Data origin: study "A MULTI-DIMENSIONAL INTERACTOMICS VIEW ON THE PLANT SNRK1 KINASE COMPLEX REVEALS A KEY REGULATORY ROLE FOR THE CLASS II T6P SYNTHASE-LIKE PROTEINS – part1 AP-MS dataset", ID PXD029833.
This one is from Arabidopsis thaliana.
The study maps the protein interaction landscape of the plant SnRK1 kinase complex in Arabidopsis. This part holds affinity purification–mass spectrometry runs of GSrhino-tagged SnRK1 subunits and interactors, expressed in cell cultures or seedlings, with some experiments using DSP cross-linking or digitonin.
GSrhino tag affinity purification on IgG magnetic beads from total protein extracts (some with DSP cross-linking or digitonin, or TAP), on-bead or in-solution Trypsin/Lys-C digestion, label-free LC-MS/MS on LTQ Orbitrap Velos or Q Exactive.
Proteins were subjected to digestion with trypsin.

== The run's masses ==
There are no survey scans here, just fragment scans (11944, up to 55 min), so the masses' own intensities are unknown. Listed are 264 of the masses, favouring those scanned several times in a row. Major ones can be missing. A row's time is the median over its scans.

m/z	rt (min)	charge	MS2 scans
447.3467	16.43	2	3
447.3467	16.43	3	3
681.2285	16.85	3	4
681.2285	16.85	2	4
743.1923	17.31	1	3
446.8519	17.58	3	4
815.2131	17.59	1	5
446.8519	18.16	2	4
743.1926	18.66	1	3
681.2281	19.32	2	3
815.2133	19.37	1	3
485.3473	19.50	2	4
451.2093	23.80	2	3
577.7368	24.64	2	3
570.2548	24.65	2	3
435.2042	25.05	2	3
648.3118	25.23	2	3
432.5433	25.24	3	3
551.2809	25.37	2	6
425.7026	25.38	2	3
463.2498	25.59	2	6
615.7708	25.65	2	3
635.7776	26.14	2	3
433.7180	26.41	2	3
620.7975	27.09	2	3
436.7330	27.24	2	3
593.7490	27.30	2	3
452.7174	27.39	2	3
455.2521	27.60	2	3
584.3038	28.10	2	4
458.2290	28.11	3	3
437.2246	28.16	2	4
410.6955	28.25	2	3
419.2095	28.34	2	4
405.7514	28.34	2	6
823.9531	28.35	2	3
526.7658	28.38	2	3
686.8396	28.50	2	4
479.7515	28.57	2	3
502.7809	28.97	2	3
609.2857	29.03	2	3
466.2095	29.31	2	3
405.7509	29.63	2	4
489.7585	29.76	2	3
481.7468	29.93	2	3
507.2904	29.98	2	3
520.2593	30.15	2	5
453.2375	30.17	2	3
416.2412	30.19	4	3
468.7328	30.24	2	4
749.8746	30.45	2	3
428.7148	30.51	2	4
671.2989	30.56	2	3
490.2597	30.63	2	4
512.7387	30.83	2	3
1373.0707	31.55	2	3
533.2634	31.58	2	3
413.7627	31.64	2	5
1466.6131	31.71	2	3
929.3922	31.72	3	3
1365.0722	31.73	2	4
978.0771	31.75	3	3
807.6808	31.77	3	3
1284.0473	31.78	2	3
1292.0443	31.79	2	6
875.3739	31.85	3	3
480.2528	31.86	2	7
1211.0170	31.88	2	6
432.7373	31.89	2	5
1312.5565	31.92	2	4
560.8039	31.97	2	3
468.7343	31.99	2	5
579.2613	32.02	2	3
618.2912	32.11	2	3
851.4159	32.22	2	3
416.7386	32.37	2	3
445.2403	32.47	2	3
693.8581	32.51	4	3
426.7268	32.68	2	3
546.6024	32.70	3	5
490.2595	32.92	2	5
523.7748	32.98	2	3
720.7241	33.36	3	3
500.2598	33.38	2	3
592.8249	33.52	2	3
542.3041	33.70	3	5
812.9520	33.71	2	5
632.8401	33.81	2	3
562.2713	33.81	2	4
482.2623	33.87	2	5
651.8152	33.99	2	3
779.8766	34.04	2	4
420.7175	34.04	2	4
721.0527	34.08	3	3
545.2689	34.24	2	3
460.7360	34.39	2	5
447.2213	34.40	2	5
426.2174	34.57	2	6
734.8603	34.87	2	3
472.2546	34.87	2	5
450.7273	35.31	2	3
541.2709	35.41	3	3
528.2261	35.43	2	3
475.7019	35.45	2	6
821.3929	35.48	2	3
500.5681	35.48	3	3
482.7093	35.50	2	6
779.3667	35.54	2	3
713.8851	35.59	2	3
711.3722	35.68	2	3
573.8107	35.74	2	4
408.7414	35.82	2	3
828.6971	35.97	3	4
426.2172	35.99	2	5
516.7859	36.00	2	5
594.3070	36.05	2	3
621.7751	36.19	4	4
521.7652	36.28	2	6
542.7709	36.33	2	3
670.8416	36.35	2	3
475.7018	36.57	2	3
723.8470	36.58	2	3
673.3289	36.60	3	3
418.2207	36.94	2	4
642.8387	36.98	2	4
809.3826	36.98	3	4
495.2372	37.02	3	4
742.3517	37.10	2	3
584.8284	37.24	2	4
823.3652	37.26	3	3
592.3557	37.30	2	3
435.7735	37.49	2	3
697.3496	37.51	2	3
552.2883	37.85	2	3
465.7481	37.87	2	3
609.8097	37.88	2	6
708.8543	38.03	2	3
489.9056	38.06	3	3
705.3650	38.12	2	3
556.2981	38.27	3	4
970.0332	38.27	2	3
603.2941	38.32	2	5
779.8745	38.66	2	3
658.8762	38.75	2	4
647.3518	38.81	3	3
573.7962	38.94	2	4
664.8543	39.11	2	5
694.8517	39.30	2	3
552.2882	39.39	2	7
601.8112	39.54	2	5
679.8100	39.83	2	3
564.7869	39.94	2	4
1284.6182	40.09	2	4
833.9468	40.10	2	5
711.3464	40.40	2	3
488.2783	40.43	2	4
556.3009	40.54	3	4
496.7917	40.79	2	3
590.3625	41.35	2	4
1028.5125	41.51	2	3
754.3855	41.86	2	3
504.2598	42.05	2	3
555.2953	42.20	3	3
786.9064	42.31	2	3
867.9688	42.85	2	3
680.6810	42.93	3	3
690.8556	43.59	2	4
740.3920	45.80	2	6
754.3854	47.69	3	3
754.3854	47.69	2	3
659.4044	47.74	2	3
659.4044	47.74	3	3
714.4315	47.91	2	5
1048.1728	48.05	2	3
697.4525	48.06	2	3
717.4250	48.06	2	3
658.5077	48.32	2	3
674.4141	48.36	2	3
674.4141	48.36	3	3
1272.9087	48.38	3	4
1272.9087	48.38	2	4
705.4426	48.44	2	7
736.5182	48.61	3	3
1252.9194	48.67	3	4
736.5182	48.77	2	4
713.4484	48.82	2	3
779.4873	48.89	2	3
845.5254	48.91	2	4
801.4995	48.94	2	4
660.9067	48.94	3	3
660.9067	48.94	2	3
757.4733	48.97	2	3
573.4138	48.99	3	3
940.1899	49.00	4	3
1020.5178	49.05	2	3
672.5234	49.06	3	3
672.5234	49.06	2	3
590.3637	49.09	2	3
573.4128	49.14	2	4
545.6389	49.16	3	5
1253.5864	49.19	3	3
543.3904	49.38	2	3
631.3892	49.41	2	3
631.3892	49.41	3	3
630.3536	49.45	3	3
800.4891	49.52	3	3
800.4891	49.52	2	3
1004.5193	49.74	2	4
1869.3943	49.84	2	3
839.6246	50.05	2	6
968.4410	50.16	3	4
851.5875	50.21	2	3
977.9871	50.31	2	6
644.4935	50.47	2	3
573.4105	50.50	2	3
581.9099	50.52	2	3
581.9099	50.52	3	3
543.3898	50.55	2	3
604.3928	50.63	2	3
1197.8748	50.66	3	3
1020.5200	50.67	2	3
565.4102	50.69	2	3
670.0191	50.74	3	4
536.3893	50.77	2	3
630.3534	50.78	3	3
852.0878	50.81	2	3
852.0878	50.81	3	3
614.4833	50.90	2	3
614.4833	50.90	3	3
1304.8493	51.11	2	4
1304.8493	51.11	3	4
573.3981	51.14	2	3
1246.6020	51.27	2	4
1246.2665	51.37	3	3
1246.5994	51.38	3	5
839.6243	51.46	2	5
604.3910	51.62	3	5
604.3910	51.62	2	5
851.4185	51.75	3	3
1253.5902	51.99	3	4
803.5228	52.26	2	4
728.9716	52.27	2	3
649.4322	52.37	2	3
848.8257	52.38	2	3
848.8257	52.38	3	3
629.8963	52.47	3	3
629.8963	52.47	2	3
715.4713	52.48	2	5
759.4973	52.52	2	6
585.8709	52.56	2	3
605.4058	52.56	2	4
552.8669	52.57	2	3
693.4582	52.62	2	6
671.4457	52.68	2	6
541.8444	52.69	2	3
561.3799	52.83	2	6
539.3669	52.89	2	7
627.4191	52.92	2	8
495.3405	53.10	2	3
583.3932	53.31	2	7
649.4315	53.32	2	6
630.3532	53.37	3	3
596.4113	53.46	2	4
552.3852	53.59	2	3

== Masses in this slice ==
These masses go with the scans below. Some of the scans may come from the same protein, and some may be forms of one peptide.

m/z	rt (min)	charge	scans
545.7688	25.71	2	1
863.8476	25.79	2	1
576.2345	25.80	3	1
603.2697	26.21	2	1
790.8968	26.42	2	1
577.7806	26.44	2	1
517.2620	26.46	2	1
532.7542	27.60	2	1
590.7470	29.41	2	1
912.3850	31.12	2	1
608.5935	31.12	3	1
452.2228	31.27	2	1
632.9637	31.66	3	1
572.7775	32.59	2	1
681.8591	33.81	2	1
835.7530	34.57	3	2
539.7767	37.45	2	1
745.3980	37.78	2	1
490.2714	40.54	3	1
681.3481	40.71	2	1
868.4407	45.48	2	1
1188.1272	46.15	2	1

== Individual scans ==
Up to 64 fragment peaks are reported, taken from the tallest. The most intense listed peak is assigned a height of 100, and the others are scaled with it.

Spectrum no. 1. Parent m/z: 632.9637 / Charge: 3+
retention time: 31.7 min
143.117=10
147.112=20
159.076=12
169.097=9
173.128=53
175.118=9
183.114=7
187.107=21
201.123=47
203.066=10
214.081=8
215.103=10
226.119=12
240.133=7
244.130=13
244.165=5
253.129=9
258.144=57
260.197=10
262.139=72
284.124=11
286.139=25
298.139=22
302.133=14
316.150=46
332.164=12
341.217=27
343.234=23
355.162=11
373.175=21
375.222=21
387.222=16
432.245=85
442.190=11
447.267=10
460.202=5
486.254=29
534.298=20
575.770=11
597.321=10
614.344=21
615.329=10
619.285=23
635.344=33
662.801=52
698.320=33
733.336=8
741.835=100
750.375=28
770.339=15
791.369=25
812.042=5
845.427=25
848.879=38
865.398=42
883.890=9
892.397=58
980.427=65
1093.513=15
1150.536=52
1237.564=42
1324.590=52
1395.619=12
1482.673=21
Peptide call: ISDVSASSGLDDDTSGSRK
ID confidence: secure, 99%
Source protein: Cyclin-like protein (At1g70620, A0A1P8AML1)
Fragment matches:
| m/z | ion |
|---|---|
| 147.11 | y(1) |
| 447.27 | y(4) |
| 534.30 | y(5) |
| 635.34 | y(6) |
| 750.38 | y(7) |
| 865.40 | y(8) |
| 980.43 | y(9) |
| 1093.51 | y(10) |
| 1150.54 | y(11) |
| 575.77 | y(11)++ |
| 1237.56 | y(12) |
| 619.29 | y(12)++ |
| 1324.59 | y(13) |
| 662.80 | y(13)++ |
| 1395.62 | y(14) |
| 698.32 | y(14)++ |
| 1482.67 | y(15) |
| 741.84 | y(15)++ |
| 791.37 | y(16)++ |
| 848.88 | y(17)++ |
| 892.40 | y(18)++ |
| 201.12 | b(2) |
| 316.15 | b(3) |
| 883.89 | y(18)-NH3++ |
| 183.11 | b(2)-H2O |
| 298.14 | b(3)-H2O |
| 173.13 | a(2) |
| 159.08 | int SA |
| 169.10 | int VS-H2O |
| 187.11 | int VS |
| 203.07 | int SD |
| 215.10 | int DV |
| 240.13 | int VSA-H2O |
| 258.14 | int VSA |
| 284.12 | int SDV-H2O |
| 286.14 | int GLD |
| 302.13 | int SDV |

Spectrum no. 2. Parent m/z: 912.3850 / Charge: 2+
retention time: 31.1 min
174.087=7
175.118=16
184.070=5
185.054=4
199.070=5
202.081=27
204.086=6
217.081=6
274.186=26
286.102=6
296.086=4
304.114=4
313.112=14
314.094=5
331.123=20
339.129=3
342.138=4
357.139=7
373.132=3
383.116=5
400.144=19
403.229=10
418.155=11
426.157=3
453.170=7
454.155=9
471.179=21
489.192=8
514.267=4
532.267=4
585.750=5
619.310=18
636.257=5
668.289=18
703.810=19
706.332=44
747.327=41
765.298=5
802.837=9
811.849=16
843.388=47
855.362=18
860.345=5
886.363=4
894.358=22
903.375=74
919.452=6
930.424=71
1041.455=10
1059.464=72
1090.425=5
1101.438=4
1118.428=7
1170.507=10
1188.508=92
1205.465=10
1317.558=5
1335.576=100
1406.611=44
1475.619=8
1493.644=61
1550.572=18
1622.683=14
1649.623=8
Peptide call: NSESAFEESHSSEEVR
ID confidence: secure, 99%
Source protein: GBF-interacting protein 1 N-terminal domain-containing protein (Q9LVK1)
Fragment matches:
| m/z | ion |
|---|---|
| 175.12 | y(1) |
| 274.19 | y(2) |
| 403.23 | y(3) |
| 532.27 | y(4) |
| 706.33 | y(6) |
| 843.39 | y(7) |
| 930.42 | y(8) |
| 1059.46 | y(9) |
| 1188.51 | y(10) |
| 1335.58 | y(11) |
| 668.29 | y(11)++ |
| 1406.61 | y(12) |
| 703.81 | y(12)++ |
| 1493.64 | y(13) |
| 747.33 | y(13)++ |
| 1622.68 | y(14) |
| 811.85 | y(14)++ |
| 855.36 | y(15)++ |
| 202.08 | b(2) |
| 331.12 | b(3) |
| 418.16 | b(4) |
| 489.19 | b(5) |
| 636.26 | b(6) |
| 765.30 | b(7) |
| 1118.43 | b(10) |
| 1205.47 | b(11) |
| 1550.57 | b(14) |
| 1041.46 | y(9)-H2O |
| 1170.51 | y(10)-H2O |
| 585.75 | y(10)-H2O++ |
| 1317.56 | y(11)-H2O |
| 802.84 | y(14)-H2O++ |
| 184.07 | b(2)-H2O |
| 185.05 | b(2)-NH3 |
| 313.11 | b(3)-H2O |
| 314.09 | b(3)-NH3 |
| 400.14 | b(4)-H2O |
| 471.18 | b(5)-H2O |
| 174.09 | a(2) |
| 903.38 | prec-H2O++ |
| 199.07 | int SE-H2O |
| 217.08 | int SE |
| 286.10 | int SES-H2O |
| 304.11 | int SES |

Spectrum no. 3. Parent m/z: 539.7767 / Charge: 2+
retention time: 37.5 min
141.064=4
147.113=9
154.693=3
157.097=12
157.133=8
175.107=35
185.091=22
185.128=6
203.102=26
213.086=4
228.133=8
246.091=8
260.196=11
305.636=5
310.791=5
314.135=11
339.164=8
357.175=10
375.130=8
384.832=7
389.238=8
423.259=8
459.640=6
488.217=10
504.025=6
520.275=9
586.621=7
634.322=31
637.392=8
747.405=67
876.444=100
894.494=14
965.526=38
Peptide call: TTEINMEIK
ID confidence: secure, 99%
Source protein: Cyclin-like protein (At1g70620, A0A1P8AML1)
Fragment matches:
| m/z | ion |
|---|---|
| 147.11 | y(1) |
| 260.20 | y(2) |
| 389.24 | y(3) |
| 520.28 | y(4) |
| 634.32 | y(5) |
| 747.41 | y(6) |
| 876.44 | y(7) |
| 203.10 | b(2) |
| 185.09 | b(2)-H2O |
| 314.14 | b(3)-H2O |
| 175.11 | a(2) |
| 228.13 | int IN |
| 246.09 | int NM |
| 339.16 | int EIN-H2O |
| 357.18 | int EIN |
| 375.13 | int NME |
| 488.22 | int EINM |

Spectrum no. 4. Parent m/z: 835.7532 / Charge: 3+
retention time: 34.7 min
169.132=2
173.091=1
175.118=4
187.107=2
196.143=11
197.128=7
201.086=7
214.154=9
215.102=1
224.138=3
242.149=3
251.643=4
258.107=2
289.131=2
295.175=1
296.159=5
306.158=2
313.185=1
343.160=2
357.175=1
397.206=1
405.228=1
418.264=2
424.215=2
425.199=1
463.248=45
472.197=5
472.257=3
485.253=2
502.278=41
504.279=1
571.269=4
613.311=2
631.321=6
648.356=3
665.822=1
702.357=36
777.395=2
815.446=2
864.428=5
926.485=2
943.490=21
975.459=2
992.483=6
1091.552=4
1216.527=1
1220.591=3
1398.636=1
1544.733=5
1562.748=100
Peptide call: no peptide assigned

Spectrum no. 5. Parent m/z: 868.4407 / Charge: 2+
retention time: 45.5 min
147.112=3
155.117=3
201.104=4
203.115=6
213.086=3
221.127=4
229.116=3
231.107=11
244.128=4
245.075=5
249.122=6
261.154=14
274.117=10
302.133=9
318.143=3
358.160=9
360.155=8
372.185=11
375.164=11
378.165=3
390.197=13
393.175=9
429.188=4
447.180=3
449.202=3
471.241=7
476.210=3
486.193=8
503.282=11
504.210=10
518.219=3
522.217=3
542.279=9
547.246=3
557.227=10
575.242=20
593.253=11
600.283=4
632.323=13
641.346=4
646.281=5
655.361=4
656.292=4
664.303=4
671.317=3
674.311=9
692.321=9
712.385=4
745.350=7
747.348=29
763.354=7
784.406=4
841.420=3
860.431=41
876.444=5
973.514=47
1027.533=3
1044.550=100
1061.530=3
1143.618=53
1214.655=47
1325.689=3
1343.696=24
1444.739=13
Peptide call: GSFTEAVALIDEIENK
ID confidence: secure, 99%
Source protein: Small ribosomal subunit protein mS79 (rPPR3b) (At3g13160, Q9LK57)
Fragment matches:
| m/z | ion |
|---|---|
| 147.11 | y(1) |
| 261.15 | y(2) |
| 390.20 | y(3) |
| 503.28 | y(4) |
| 632.32 | y(5) |
| 747.35 | y(6) |
| 860.43 | y(7) |
| 973.51 | y(8) |
| 1044.55 | y(9) |
| 1143.62 | y(10) |
| 1214.66 | y(11) |
| 1343.70 | y(12) |
| 1444.74 | y(13) |
| 393.18 | b(4) |
| 522.22 | b(5) |
| 593.25 | b(6) |
| 692.32 | b(7) |
| 763.35 | b(8) |
| 876.44 | b(9) |
| 244.13 | y(2)-NH3 |
| 372.19 | y(3)-H2O |
| 1027.53 | y(9)-NH3 |
| 1325.69 | y(12)-H2O |
| 274.12 | b(3)-H2O |
| 375.16 | b(4)-H2O |
| 504.21 | b(5)-H2O |
| 575.24 | b(6)-H2O |
| 674.31 | b(7)-H2O |
| 745.35 | b(8)-H2O |
| 221.13 | int FT-CO |
| 229.12 | int ID |
| 245.08 | int DE |
| 249.12 | int FT |
| 302.13 | int TEA |
| 358.16 | int IDE |
| 360.16 | int FTE-H2O |
| 378.17 | int FTE |
| 449.20 | int FTEA |
| 471.24 | int LIDE |

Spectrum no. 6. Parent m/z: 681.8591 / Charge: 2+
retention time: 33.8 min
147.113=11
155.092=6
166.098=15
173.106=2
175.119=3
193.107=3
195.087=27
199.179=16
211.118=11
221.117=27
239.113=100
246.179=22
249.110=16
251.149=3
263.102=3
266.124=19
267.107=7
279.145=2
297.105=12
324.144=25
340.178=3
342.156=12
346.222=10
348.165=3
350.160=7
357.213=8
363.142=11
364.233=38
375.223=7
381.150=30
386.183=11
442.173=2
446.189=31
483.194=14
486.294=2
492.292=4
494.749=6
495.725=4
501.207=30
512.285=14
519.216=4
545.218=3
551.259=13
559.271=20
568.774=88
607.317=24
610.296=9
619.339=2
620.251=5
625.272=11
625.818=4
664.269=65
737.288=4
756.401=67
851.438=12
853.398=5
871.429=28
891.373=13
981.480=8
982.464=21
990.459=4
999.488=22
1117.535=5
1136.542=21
Peptide call: LIHQDPFHEVK
ID confidence: secure, 99%
Source protein: GBF-interacting protein 1 N-terminal domain-containing protein (Q9LVK1)
Fragment matches:
| m/z | ion |
|---|---|
| 147.11 | y(1) |
| 246.18 | y(2) |
| 375.22 | y(3) |
| 512.29 | y(4) |
| 756.40 | y(6) |
| 871.43 | y(7) |
| 999.49 | y(8) |
| 1136.54 | y(9) |
| 568.77 | y(9)++ |
| 364.23 | b(3) |
| 492.29 | b(4) |
| 607.32 | b(5) |
| 851.44 | b(7) |
| 494.75 | b(8)++ |
| 1117.54 | b(9) |
| 559.27 | b(9)++ |
| 357.21 | y(3)-H2O |
| 981.48 | y(8)-H2O |
| 982.46 | y(8)-NH3 |
| 346.22 | b(3)-H2O |
| 199.18 | a(2) |
| 239.11 | int HE-CO |
| 251.15 | int IH |
| 266.12 | int HQ |
| 267.11 | int HE |
| 381.15 | int HQD |
| 610.30 | int PFHEV |

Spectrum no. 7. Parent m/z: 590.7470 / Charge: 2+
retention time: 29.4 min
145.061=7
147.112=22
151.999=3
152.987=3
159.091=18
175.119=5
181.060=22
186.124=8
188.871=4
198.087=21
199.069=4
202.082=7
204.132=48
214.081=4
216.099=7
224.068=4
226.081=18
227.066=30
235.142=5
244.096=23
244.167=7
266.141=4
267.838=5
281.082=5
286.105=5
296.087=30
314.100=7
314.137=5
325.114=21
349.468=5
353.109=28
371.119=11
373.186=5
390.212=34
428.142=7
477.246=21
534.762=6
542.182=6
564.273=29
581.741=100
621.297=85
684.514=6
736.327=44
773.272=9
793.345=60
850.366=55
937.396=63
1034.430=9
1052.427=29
Peptide call: QDSGGDGSSWGK
ID confidence: secure, 99%
Source protein: Protein RNA-directed DNA methylation 3 (RDM3, F4JW79)
Fragment matches:
| m/z | ion |
|---|---|
| 147.11 | y(1) |
| 204.13 | y(2) |
| 390.21 | y(3) |
| 477.25 | y(4) |
| 564.27 | y(5) |
| 621.30 | y(6) |
| 736.33 | y(7) |
| 793.35 | y(8) |
| 850.37 | y(9) |
| 937.40 | y(10) |
| 1052.43 | y(11) |
| 244.10 | b(2) |
| 186.12 | y(2)-H2O |
| 373.19 | y(3)-NH3 |
| 226.08 | b(2)-H2O |
| 227.07 | b(2)-NH3 |
| 314.10 | b(3)-NH3 |
| 371.12 | b(4)-NH3 |
| 428.14 | b(5)-NH3 |
| 542.18 | b(6)-H2O |
| 773.27 | b(9)-H2O |
| 216.10 | a(2) |
| 581.74 | prec-H2O++ |
| 145.06 | int SG |
| 202.08 | int SGG |
| 159.09 | immonium W |

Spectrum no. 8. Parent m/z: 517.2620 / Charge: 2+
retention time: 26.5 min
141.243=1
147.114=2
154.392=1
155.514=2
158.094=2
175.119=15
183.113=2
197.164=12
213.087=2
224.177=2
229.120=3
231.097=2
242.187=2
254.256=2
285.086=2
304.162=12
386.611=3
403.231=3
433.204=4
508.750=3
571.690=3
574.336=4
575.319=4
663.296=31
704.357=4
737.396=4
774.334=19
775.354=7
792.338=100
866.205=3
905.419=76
Peptide call: KIETEEER
ID confidence: secure, 99%
Source protein: Protein PAF1 homolog (VIP2, F4HQA1)
Fragment matches:
| m/z | ion |
|---|---|
| 175.12 | y(1) |
| 304.16 | y(2) |
| 433.20 | y(3) |
| 663.30 | y(5) |
| 792.34 | y(6) |
| 905.42 | y(7) |
| 242.19 | b(2) |
| 158.09 | y(1)-NH3 |
| 774.33 | y(6)-H2O |
| 224.18 | b(2)-H2O |
| 508.75 | prec-NH3++ |
| 213.09 | int ET-H2O |
| 231.10 | int ET |

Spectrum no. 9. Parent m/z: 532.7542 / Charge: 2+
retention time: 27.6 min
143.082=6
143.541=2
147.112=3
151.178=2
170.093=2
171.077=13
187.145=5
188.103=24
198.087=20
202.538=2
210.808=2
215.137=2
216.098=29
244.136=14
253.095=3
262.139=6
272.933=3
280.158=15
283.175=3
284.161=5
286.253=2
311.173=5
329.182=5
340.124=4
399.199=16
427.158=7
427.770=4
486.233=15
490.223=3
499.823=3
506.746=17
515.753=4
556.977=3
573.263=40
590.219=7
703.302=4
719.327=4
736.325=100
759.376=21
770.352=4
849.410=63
Peptide call: NTLYSSHDK
ID confidence: secure, 99%
Source protein: Cyclin-like protein (At1g70620, A0A1P8AML1)
Fragment matches:
| m/z | ion |
|---|---|
| 147.11 | y(1) |
| 262.14 | y(2) |
| 399.20 | y(3) |
| 486.23 | y(4) |
| 573.26 | y(5) |
| 736.33 | y(6) |
| 849.41 | y(7) |
| 216.10 | b(2) |
| 329.18 | b(3) |
| 198.09 | b(2)-H2O |
| 311.17 | b(3)-H2O |
| 188.10 | a(2) |
| 187.15 | int TL-CO |
| 215.14 | int TL |
| 253.10 | int HD |
| 340.12 | int SHD |
| 427.16 | int SSHD |

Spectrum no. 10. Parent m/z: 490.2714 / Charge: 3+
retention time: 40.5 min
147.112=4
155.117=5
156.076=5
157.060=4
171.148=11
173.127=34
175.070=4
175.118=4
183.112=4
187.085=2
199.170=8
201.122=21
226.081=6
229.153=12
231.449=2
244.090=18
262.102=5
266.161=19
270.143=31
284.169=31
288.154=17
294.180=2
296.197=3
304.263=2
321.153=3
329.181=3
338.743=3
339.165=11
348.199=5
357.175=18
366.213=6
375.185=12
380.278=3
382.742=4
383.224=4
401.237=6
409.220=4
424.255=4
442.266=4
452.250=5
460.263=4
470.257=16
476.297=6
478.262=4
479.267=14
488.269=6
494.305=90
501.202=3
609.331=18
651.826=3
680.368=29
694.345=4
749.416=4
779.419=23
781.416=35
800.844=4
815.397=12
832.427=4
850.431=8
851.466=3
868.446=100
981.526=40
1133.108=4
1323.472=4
Peptide call: LSSSLLSTADPLHK
ID confidence: secure, 99%
Source protein: Cyclin-like protein (At1g70620, A0A1P8AML1)
Fragment matches:
| m/z | ion |
|---|---|
| 147.11 | y(1) |
| 284.17 | y(2) |
| 494.31 | y(4) |
| 609.33 | y(5) |
| 680.37 | y(6) |
| 781.42 | y(7) |
| 868.45 | y(8) |
| 981.53 | y(9) |
| 201.12 | b(2) |
| 288.15 | b(3) |
| 375.19 | b(4) |
| 488.27 | b(5) |
| 266.16 | y(2)-H2O |
| 476.30 | y(4)-H2O |
| 850.43 | y(8)-H2O |
| 183.11 | b(2)-H2O |
| 270.14 | b(3)-H2O |
| 357.18 | b(4)-H2O |
| 470.26 | b(5)-H2O |
| 173.13 | a(2) |
| 157.06 | int SS-H2O |
| 175.07 | int SS |
| 244.09 | int SSS-H2O |
| 262.10 | int SSS |
| 348.20 | int PLH |
| 401.24 | int SSLL |

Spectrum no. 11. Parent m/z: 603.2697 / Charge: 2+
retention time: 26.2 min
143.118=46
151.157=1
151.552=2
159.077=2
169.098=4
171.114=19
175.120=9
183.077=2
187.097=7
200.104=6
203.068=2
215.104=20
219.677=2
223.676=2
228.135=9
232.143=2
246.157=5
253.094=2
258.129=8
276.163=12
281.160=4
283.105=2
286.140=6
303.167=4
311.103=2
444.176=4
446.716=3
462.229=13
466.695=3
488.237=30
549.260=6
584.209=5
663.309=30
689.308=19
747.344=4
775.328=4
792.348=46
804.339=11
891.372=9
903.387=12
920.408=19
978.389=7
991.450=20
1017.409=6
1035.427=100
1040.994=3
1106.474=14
Peptide call: no reliable match

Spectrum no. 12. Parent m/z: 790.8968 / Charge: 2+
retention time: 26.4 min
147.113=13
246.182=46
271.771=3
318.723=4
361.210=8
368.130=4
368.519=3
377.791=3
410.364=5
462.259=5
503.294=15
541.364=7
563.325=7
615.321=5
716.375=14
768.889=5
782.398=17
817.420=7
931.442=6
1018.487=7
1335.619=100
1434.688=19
Peptide call: RAAQSTTTNSTTDVK
ID confidence: secure, 99%
Source protein: Clustered mitochondria protein (FMT, F4J5S1)
Fragment matches:
| m/z | ion |
|---|---|
| 147.11 | y(1) |
| 246.18 | y(2) |
| 361.21 | y(3) |
| 462.26 | y(4) |
| 615.32 | b(6) |
| 716.38 | b(7) |
| 817.42 | b(8) |
| 1018.49 | b(10) |
| 1335.62 | b(13) |
| 1434.69 | b(14) |
| 782.40 | prec-NH3++ |

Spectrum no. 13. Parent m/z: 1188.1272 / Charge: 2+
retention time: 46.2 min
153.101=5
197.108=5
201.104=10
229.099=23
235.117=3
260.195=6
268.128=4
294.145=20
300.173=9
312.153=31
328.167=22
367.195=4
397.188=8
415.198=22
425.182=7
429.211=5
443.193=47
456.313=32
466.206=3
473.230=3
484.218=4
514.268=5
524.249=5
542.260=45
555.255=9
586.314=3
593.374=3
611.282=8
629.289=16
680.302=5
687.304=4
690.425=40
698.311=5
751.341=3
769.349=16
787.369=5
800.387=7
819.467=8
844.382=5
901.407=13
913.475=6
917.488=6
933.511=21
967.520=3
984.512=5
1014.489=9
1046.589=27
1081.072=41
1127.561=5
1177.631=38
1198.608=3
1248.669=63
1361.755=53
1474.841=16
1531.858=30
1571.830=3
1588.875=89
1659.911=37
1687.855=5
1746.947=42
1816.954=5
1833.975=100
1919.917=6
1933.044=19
Peptide call: (+42.01)-ATPMVSSAGGLLAMLNEPHPVLK
ID confidence: secure, 99%
Source protein: 26S proteasome non-ATPase regulatory subunit 1 homolog A (RPN2A, O48844)
Fragment matches:
| m/z | ion |
|---|---|
| 260.20 | y(2) |
| 456.31 | y(4) |
| 593.37 | y(5) |
| 690.43 | y(6) |
| 819.47 | y(7) |
| 933.51 | y(8) |
| 1046.59 | y(9) |
| 1177.63 | y(10) |
| 1248.67 | y(11) |
| 1361.76 | y(12) |
| 1474.84 | y(13) |
| 1531.86 | y(14) |
| 1588.88 | y(15) |
| 1659.91 | y(16) |
| 1746.95 | y(17) |
| 1833.98 | y(18) |
| 917.49 | y(18)++ |
| 1933.04 | y(19) |
| 1081.07 | y(21)++ |
| 312.15 | b(3) |
| 443.19 | b(4) |
| 542.26 | b(5) |
| 629.29 | b(6) |
| 844.38 | b(9) |
| 901.41 | b(10) |
| 1014.49 | b(11) |
| 1127.56 | b(12) |
| 1198.61 | b(13) |
| 1919.92 | b(19) |
| 1816.95 | y(18)-NH3 |
| 294.15 | b(3)-H2O |
| 425.18 | b(4)-H2O |
| 524.25 | b(5)-H2O |
| 611.28 | b(6)-H2O |
| 698.31 | b(7)-H2O |
| 769.35 | b(8)-H2O |
| 415.20 | a(4) |
| 514.27 | a(5) |
| 201.10 | int PM-CO |
| 229.10 | int PM |
| 235.12 | int PH |
| 328.17 | int PMV |
| 429.21 | int TPMV |

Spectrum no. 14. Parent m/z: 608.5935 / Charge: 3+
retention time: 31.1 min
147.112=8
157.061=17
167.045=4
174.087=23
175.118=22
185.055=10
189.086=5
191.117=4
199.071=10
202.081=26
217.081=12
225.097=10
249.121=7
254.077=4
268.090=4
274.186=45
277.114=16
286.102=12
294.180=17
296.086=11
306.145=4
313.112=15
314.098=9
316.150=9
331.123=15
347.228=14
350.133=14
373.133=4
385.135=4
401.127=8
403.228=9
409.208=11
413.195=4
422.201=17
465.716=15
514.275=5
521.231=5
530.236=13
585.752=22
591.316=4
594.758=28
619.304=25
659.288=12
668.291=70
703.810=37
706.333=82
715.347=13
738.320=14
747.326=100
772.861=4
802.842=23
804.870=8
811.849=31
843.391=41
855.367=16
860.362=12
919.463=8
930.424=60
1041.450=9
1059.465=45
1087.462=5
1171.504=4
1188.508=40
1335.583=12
Same neutral mass as scan 2, in a different charge state and at about the same time. Shared peaks include scan 2's y(9), y(10), y(11), y(11)++, y(12)++, y(13)++, y(14)++ and y(15)++.
Peptide call: NSESAFEESHSSEEVR
ID confidence: secure, 99%
Source protein: GBF-interacting protein 1 N-terminal domain-containing protein (Q9LVK1)
Fragment matches:
| m/z | ion |
|---|---|
| 175.12 | y(1) |
| 274.19 | y(2) |
| 403.23 | y(3) |
| 619.30 | y(5) |
| 706.33 | y(6) |
| 843.39 | y(7) |
| 422.20 | y(7)++ |
| 930.42 | y(8) |
| 465.72 | y(8)++ |
| 1059.47 | y(9) |
| 530.24 | y(9)++ |
| 1188.51 | y(10) |
| 594.76 | y(10)++ |
| 1335.58 | y(11) |
| 668.29 | y(11)++ |
| 703.81 | y(12)++ |
| 747.33 | y(13)++ |
| 811.85 | y(14)++ |
| 855.37 | y(15)++ |
| 202.08 | b(2) |
| 331.12 | b(3) |
| 413.20 | y(7)-H2O++ |
| 1041.45 | y(9)-H2O |
| 521.23 | y(9)-H2O++ |
| 585.75 | y(10)-H2O++ |
| 659.29 | y(11)-H2O++ |
| 738.32 | y(13)-H2O++ |
| 802.84 | y(14)-H2O++ |
| 185.06 | b(2)-NH3 |
| 313.11 | b(3)-H2O |
| 314.10 | b(3)-NH3 |
| 401.13 | b(4)-NH3 |
| 174.09 | a(2) |
| 189.09 | int SE-CO |
| 199.07 | int SE-H2O |
| 217.08 | int SE |
| 225.10 | int SH |
| 306.15 | int SAF |

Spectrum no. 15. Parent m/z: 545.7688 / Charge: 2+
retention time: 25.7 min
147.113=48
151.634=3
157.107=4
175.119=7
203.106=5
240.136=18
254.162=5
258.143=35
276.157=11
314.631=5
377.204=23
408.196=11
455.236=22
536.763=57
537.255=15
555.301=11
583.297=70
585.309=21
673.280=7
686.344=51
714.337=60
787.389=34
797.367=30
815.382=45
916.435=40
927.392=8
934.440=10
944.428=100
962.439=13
Peptide call: RPSNQMTEK
ID confidence: secure, 99%
Source protein: Clustered mitochondria protein (FMT, F4J5S1)
Fragment matches:
| m/z | ion |
|---|---|
| 147.11 | y(1) |
| 276.16 | y(2) |
| 377.20 | y(3) |
| 934.44 | y(8) |
| 254.16 | b(2) |
| 455.24 | b(4) |
| 583.30 | b(5) |
| 714.34 | b(6) |
| 815.38 | b(7) |
| 408.20 | b(7)++ |
| 944.43 | b(8) |
| 258.14 | y(2)-H2O |
| 555.30 | a(5) |
| 686.34 | a(6) |
| 787.39 | a(7) |
| 916.44 | a(8) |
| 536.76 | prec-H2O++ |
| 537.26 | prec-NH3++ |

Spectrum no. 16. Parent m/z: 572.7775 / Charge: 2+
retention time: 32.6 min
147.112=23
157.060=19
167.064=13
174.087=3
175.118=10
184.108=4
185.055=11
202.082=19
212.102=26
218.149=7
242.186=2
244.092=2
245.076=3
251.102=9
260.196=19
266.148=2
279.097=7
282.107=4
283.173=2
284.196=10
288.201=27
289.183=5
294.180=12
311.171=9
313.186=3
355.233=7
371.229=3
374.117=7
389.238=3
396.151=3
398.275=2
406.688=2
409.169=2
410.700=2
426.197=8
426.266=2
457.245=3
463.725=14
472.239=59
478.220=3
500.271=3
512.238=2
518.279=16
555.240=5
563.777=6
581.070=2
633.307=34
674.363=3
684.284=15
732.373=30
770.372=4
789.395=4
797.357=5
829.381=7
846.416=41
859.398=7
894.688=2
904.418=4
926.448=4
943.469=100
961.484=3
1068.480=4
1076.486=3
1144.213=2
Peptide call: SNPNVDEELK
ID confidence: secure, 99%
Source protein: GBF-interacting protein 1 N-terminal domain-containing protein (Q9LVK1)
Fragment matches:
| m/z | ion |
|---|---|
| 147.11 | y(1) |
| 260.20 | y(2) |
| 389.24 | y(3) |
| 518.28 | y(4) |
| 633.31 | y(5) |
| 732.37 | y(6) |
| 846.42 | y(7) |
| 943.47 | y(8) |
| 472.24 | y(8)++ |
| 202.08 | b(2) |
| 242.19 | y(2)-H2O |
| 371.23 | y(3)-H2O |
| 500.27 | y(4)-H2O |
| 926.45 | y(8)-NH3 |
| 463.73 | y(8)-NH3++ |
| 185.06 | b(2)-NH3 |
| 282.11 | b(3)-NH3 |
| 396.15 | b(4)-NH3 |
| 174.09 | a(2) |
| 184.11 | int NP-CO |
| 212.10 | int NP |
| 245.08 | int DE |
| 311.17 | int PNV |
| 374.12 | int DEE |
| 426.20 | int PNVD |
| 555.24 | int PNVDE |
| 684.28 | int PNVDEE |

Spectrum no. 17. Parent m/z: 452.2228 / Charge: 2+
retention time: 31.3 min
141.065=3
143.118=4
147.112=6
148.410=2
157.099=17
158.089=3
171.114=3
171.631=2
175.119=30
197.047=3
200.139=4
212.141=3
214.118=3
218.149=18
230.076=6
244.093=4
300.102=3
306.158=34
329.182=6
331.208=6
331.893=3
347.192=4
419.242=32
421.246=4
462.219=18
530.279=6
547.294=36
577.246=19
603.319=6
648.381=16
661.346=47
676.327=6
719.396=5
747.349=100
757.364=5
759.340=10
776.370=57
Peptide call: GVGLDDEAK
ID confidence: secure, 99%
Source protein: GBF-interacting protein 1 N-terminal domain-containing protein (Q9LVK1)
Fragment matches:
| m/z | ion |
|---|---|
| 147.11 | y(1) |
| 218.15 | y(2) |
| 347.19 | y(3) |
| 462.22 | y(4) |
| 577.25 | y(5) |
| 747.35 | y(7) |
| 157.10 | b(2) |
| 214.12 | b(3) |
| 200.14 | y(2)-H2O |
| 329.18 | y(3)-H2O |

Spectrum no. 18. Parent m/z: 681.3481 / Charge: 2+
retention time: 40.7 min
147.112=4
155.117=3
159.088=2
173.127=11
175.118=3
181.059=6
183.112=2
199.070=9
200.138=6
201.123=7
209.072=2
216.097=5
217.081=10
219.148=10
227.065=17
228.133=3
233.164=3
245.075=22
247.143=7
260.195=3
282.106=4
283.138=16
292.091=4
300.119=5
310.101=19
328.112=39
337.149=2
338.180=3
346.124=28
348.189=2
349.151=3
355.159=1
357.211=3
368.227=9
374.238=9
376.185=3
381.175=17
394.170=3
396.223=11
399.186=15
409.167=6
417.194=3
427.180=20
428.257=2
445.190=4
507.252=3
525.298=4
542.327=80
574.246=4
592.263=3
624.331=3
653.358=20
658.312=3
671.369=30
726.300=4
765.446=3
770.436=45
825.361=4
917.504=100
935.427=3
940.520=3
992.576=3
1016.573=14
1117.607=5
Peptide call: EDTVFVEPANIK
ID confidence: secure, 99%
Source protein: GBF-interacting protein 1 N-terminal domain-containing protein (Q9LVK1)
Fragment matches:
| m/z | ion |
|---|---|
| 147.11 | y(1) |
| 260.20 | y(2) |
| 374.24 | y(3) |
| 542.33 | y(5) |
| 671.37 | y(6) |
| 770.44 | y(7) |
| 917.50 | y(8) |
| 1016.57 | y(9) |
| 245.08 | b(2) |
| 346.12 | b(3) |
| 445.19 | b(4) |
| 592.26 | b(5) |
| 357.21 | y(3)-NH3 |
| 525.30 | y(5)-NH3 |
| 653.36 | y(6)-H2O |
| 227.07 | b(2)-H2O |
| 328.11 | b(3)-H2O |
| 427.18 | b(4)-H2O |
| 574.25 | b(5)-H2O |
| 217.08 | a(2) |
| 417.19 | a(4) |
| 173.13 | int TV-CO |
| 183.11 | int TV-H2O |
| 200.14 | int NI-CO |
| 201.12 | int TV |
| 219.15 | int VF-CO |
| 228.13 | int NI |
| 247.14 | int VF |
| 283.14 | int PAN |
| 348.19 | int TVF |
| 376.19 | int FVE |
| 396.22 | int PANI |

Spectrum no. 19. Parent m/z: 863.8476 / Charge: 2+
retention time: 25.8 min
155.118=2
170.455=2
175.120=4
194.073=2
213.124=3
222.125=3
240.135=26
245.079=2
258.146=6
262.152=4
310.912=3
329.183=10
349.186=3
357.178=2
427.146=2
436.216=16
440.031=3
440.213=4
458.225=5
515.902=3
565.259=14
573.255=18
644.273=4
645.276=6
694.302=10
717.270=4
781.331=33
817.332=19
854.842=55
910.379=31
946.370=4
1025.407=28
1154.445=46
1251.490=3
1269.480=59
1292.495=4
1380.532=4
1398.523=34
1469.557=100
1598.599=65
Peptide call: KEAEDEDESEESSSR
ID confidence: secure, 99%
Source protein: Metacaspase-4 (AMC4, O64517)
Fragment matches:
| m/z | ion |
|---|---|
| 175.12 | y(1) |
| 262.15 | y(2) |
| 349.19 | y(3) |
| 436.22 | y(4) |
| 565.26 | y(5) |
| 694.30 | y(6) |
| 781.33 | y(7) |
| 910.38 | y(8) |
| 1025.41 | y(9) |
| 1154.45 | y(10) |
| 1269.48 | y(11) |
| 1398.52 | y(12) |
| 1469.56 | y(13) |
| 1598.60 | y(14) |
| 258.15 | b(2) |
| 329.18 | b(3) |
| 458.23 | b(4) |
| 573.26 | b(5) |
| 817.33 | b(7) |
| 946.37 | b(8) |
| 240.14 | b(2)-H2O |
| 440.21 | b(4)-H2O |
| 854.84 | prec-H2O++ |
| 245.08 | int ED |

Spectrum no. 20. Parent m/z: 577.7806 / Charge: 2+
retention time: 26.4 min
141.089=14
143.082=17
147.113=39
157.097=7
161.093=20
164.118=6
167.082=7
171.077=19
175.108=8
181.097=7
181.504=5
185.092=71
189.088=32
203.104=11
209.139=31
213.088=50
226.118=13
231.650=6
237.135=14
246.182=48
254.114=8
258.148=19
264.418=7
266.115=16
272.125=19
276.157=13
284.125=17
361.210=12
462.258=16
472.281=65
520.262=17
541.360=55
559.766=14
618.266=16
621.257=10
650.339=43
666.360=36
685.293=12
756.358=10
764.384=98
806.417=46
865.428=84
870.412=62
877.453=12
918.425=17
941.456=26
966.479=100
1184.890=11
Relative to scan 12, this peptide measures about 426.23 Da lighter. Shared peaks include scan 12's y(1), y(2), y(3) and y(4). Moved by the same mass: scan 12's b(6) to 189.09 (b(2) here).
Peptide call: STTTNSTTDVK
ID confidence: secure, 99%
Source protein: Clustered mitochondria protein (FMT, F4J5S1)
Fragment matches:
| m/z | ion |
|---|---|
| 147.11 | y(1) |
| 246.18 | y(2) |
| 361.21 | y(3) |
| 462.26 | y(4) |
| 650.34 | y(6) |
| 764.38 | y(7) |
| 865.43 | y(8) |
| 966.48 | y(9) |
| 189.09 | b(2) |
| 171.08 | b(2)-H2O |
| 272.13 | b(3)-H2O |
| 161.09 | a(2) |
| 175.11 | int TT-CO |
| 185.09 | int TT-H2O |
| 203.10 | int TT |

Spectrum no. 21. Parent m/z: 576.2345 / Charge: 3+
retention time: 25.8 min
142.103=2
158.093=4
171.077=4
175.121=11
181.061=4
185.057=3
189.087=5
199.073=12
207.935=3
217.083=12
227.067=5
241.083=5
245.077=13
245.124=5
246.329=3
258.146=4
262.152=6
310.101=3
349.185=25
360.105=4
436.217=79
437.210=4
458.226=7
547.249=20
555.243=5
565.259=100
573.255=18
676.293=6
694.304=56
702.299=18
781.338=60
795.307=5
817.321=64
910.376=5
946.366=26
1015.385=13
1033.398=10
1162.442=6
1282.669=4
Same neutral mass as scan 19, at another charge and at about the same time. The peaks in common include that scan's y(1), y(2), y(3), y(4), y(5), y(6), y(7) and y(8).
Peptide call: KEAEDEDESEESSSR
ID confidence: secure, 99%
Source protein: Metacaspase-4 (AMC4, O64517)
Fragment matches:
| m/z | ion |
|---|---|
| 175.12 | y(1) |
| 262.15 | y(2) |
| 349.19 | y(3) |
| 436.22 | y(4) |
| 565.26 | y(5) |
| 694.30 | y(6) |
| 781.34 | y(7) |
| 910.38 | y(8) |
| 258.15 | b(2) |
| 458.23 | b(4) |
| 573.26 | b(5) |
| 702.30 | b(6) |
| 817.32 | b(7) |
| 946.37 | b(8) |
| 1033.40 | b(9) |
| 1162.44 | b(10) |
| 158.09 | y(1)-NH3 |
| 245.12 | y(2)-NH3 |
| 547.25 | y(5)-H2O |
| 676.29 | y(6)-H2O |
| 555.24 | b(5)-H2O |
| 1015.39 | b(9)-H2O |
| 189.09 | int ES-CO |
| 199.07 | int ES-H2O |
| 217.08 | int ES |
| 227.07 | int ED-H2O |
| 245.08 | int ED |
| 360.11 | int DED |

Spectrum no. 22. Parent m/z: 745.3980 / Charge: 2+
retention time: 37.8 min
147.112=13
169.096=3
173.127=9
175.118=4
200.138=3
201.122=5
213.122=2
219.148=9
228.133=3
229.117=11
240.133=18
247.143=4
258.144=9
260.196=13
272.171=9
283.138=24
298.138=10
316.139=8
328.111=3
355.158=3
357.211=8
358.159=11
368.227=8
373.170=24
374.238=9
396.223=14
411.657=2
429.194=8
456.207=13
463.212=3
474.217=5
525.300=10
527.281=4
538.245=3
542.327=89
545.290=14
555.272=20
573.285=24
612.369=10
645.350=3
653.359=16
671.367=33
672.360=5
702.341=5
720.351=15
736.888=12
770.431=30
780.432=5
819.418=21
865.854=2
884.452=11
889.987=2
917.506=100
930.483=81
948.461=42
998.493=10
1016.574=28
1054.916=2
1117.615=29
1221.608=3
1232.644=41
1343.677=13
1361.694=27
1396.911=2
Compared with scan 18, the neutral mass is about 128.10 Da heavier. Shared peaks include that scan's y(1), y(2), y(3), y(5), y(6), y(7), y(8) and y(9). Moved by the same mass: scan 18's b(2) to 373.17 (b(3) here), b(3) to 474.22 (b(4) here), b(4) to 573.29 (b(5) here), b(5) to 720.35 (b(6) here).
Peptide call: KEDTVFVEPANIK
ID confidence: secure, 99%
Source protein: GBF-interacting protein 1 N-terminal domain-containing protein (Q9LVK1)
Fragment matches:
| m/z | ion |
|---|---|
| 147.11 | y(1) |
| 260.20 | y(2) |
| 374.24 | y(3) |
| 542.33 | y(5) |
| 671.37 | y(6) |
| 770.43 | y(7) |
| 917.51 | y(8) |
| 1016.57 | y(9) |
| 1117.62 | y(10) |
| 1232.64 | y(11) |
| 1361.69 | y(12) |
| 258.14 | b(2) |
| 373.17 | b(3) |
| 474.22 | b(4) |
| 573.29 | b(5) |
| 720.35 | b(6) |
| 819.42 | b(7) |
| 948.46 | b(8) |
| 1343.68 | b(12) |
| 357.21 | y(3)-NH3 |
| 525.30 | y(5)-NH3 |
| 653.36 | y(6)-H2O |
| 240.13 | b(2)-H2O |
| 355.16 | b(3)-H2O |
| 456.21 | b(4)-H2O |
| 555.27 | b(5)-H2O |
| 702.34 | b(6)-H2O |
| 545.29 | a(5) |
| 736.89 | prec-NH3++ |
| 169.10 | int PA |
| 173.13 | int TV-CO |
| 200.14 | int NI-CO |
| 201.12 | int TV |
| 219.15 | int VF-CO |
| 228.13 | int NI |
| 229.12 | int VE |
| 247.14 | int VF |
| 283.14 | int PAN |
| 298.14 | int EPA |
| 396.22 | int PANI |

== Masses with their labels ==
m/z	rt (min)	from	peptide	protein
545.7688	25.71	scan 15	RPSNQMTEK	FMT
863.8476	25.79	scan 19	KEAEDEDESEESSSR	AMC4
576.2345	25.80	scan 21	KEAEDEDESEESSSR	AMC4
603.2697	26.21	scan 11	unassigned	-
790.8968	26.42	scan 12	RAAQSTTTNSTTDVK	FMT
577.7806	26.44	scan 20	STTTNSTTDVK	FMT
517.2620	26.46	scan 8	KIETEEER	VIP2
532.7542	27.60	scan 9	NTLYSSHDK	Cyclin-like protein (A0A1P8AML1)
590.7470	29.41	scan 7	QDSGGDGSSWGK	RDM3
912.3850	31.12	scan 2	NSESAFEESHSSEEVR	GBF-interacting protein 1 N-terminal domain-containing protein (Q9LVK1)
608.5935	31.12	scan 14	NSESAFEESHSSEEVR	GBF-interacting protein 1 N-terminal domain-containing protein (Q9LVK1)
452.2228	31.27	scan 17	GVGLDDEAK	GBF-interacting protein 1 N-terminal domain-containing protein (Q9LVK1)
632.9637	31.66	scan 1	ISDVSASSGLDDDTSGSRK	Cyclin-like protein (A0A1P8AML1)
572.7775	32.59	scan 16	SNPNVDEELK	GBF-interacting protein 1 N-terminal domain-containing protein (Q9LVK1)
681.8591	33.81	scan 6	LIHQDPFHEVK	GBF-interacting protein 1 N-terminal domain-containing protein (Q9LVK1)
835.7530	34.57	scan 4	unassigned	-
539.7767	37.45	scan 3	TTEINMEIK	Cyclin-like protein (A0A1P8AML1)
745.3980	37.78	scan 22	KEDTVFVEPANIK	GBF-interacting protein 1 N-terminal domain-containing protein (Q9LVK1)
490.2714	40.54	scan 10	LSSSLLSTADPLHK	Cyclin-like protein (A0A1P8AML1)
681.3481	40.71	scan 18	EDTVFVEPANIK	GBF-interacting protein 1 N-terminal domain-containing protein (Q9LVK1)
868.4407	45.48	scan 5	GSFTEAVALIDEIENK	At3g13160
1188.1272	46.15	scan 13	(+42.01)-ATPMVSSAGGLLAMLNEPHPVLK	RPN2A

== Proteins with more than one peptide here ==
- Scans 1, 3, 9 and 10: 4 peptides of Cyclin-like protein (At1g70620, A0A1P8AML1). These scans cover residues 176-184, 225-238, 360-378 and 605-613 of its 630 residues.
- Scans 2, 6, 14, 16, 17, 18 and 22: 6 peptides of GBF-interacting protein 1 N-terminal domain-containing protein (Q9LVK1). These scans cover residues 12-20, 56-66, 73-85, 145-154 and 445-460 of its 870 residues.
- Scans 12, 15 and 20: 3 peptides of Clustered mitochondria protein (FMT, F4J5S1). These scans cover residues 12-26 and 496-504 of its 1407 residues.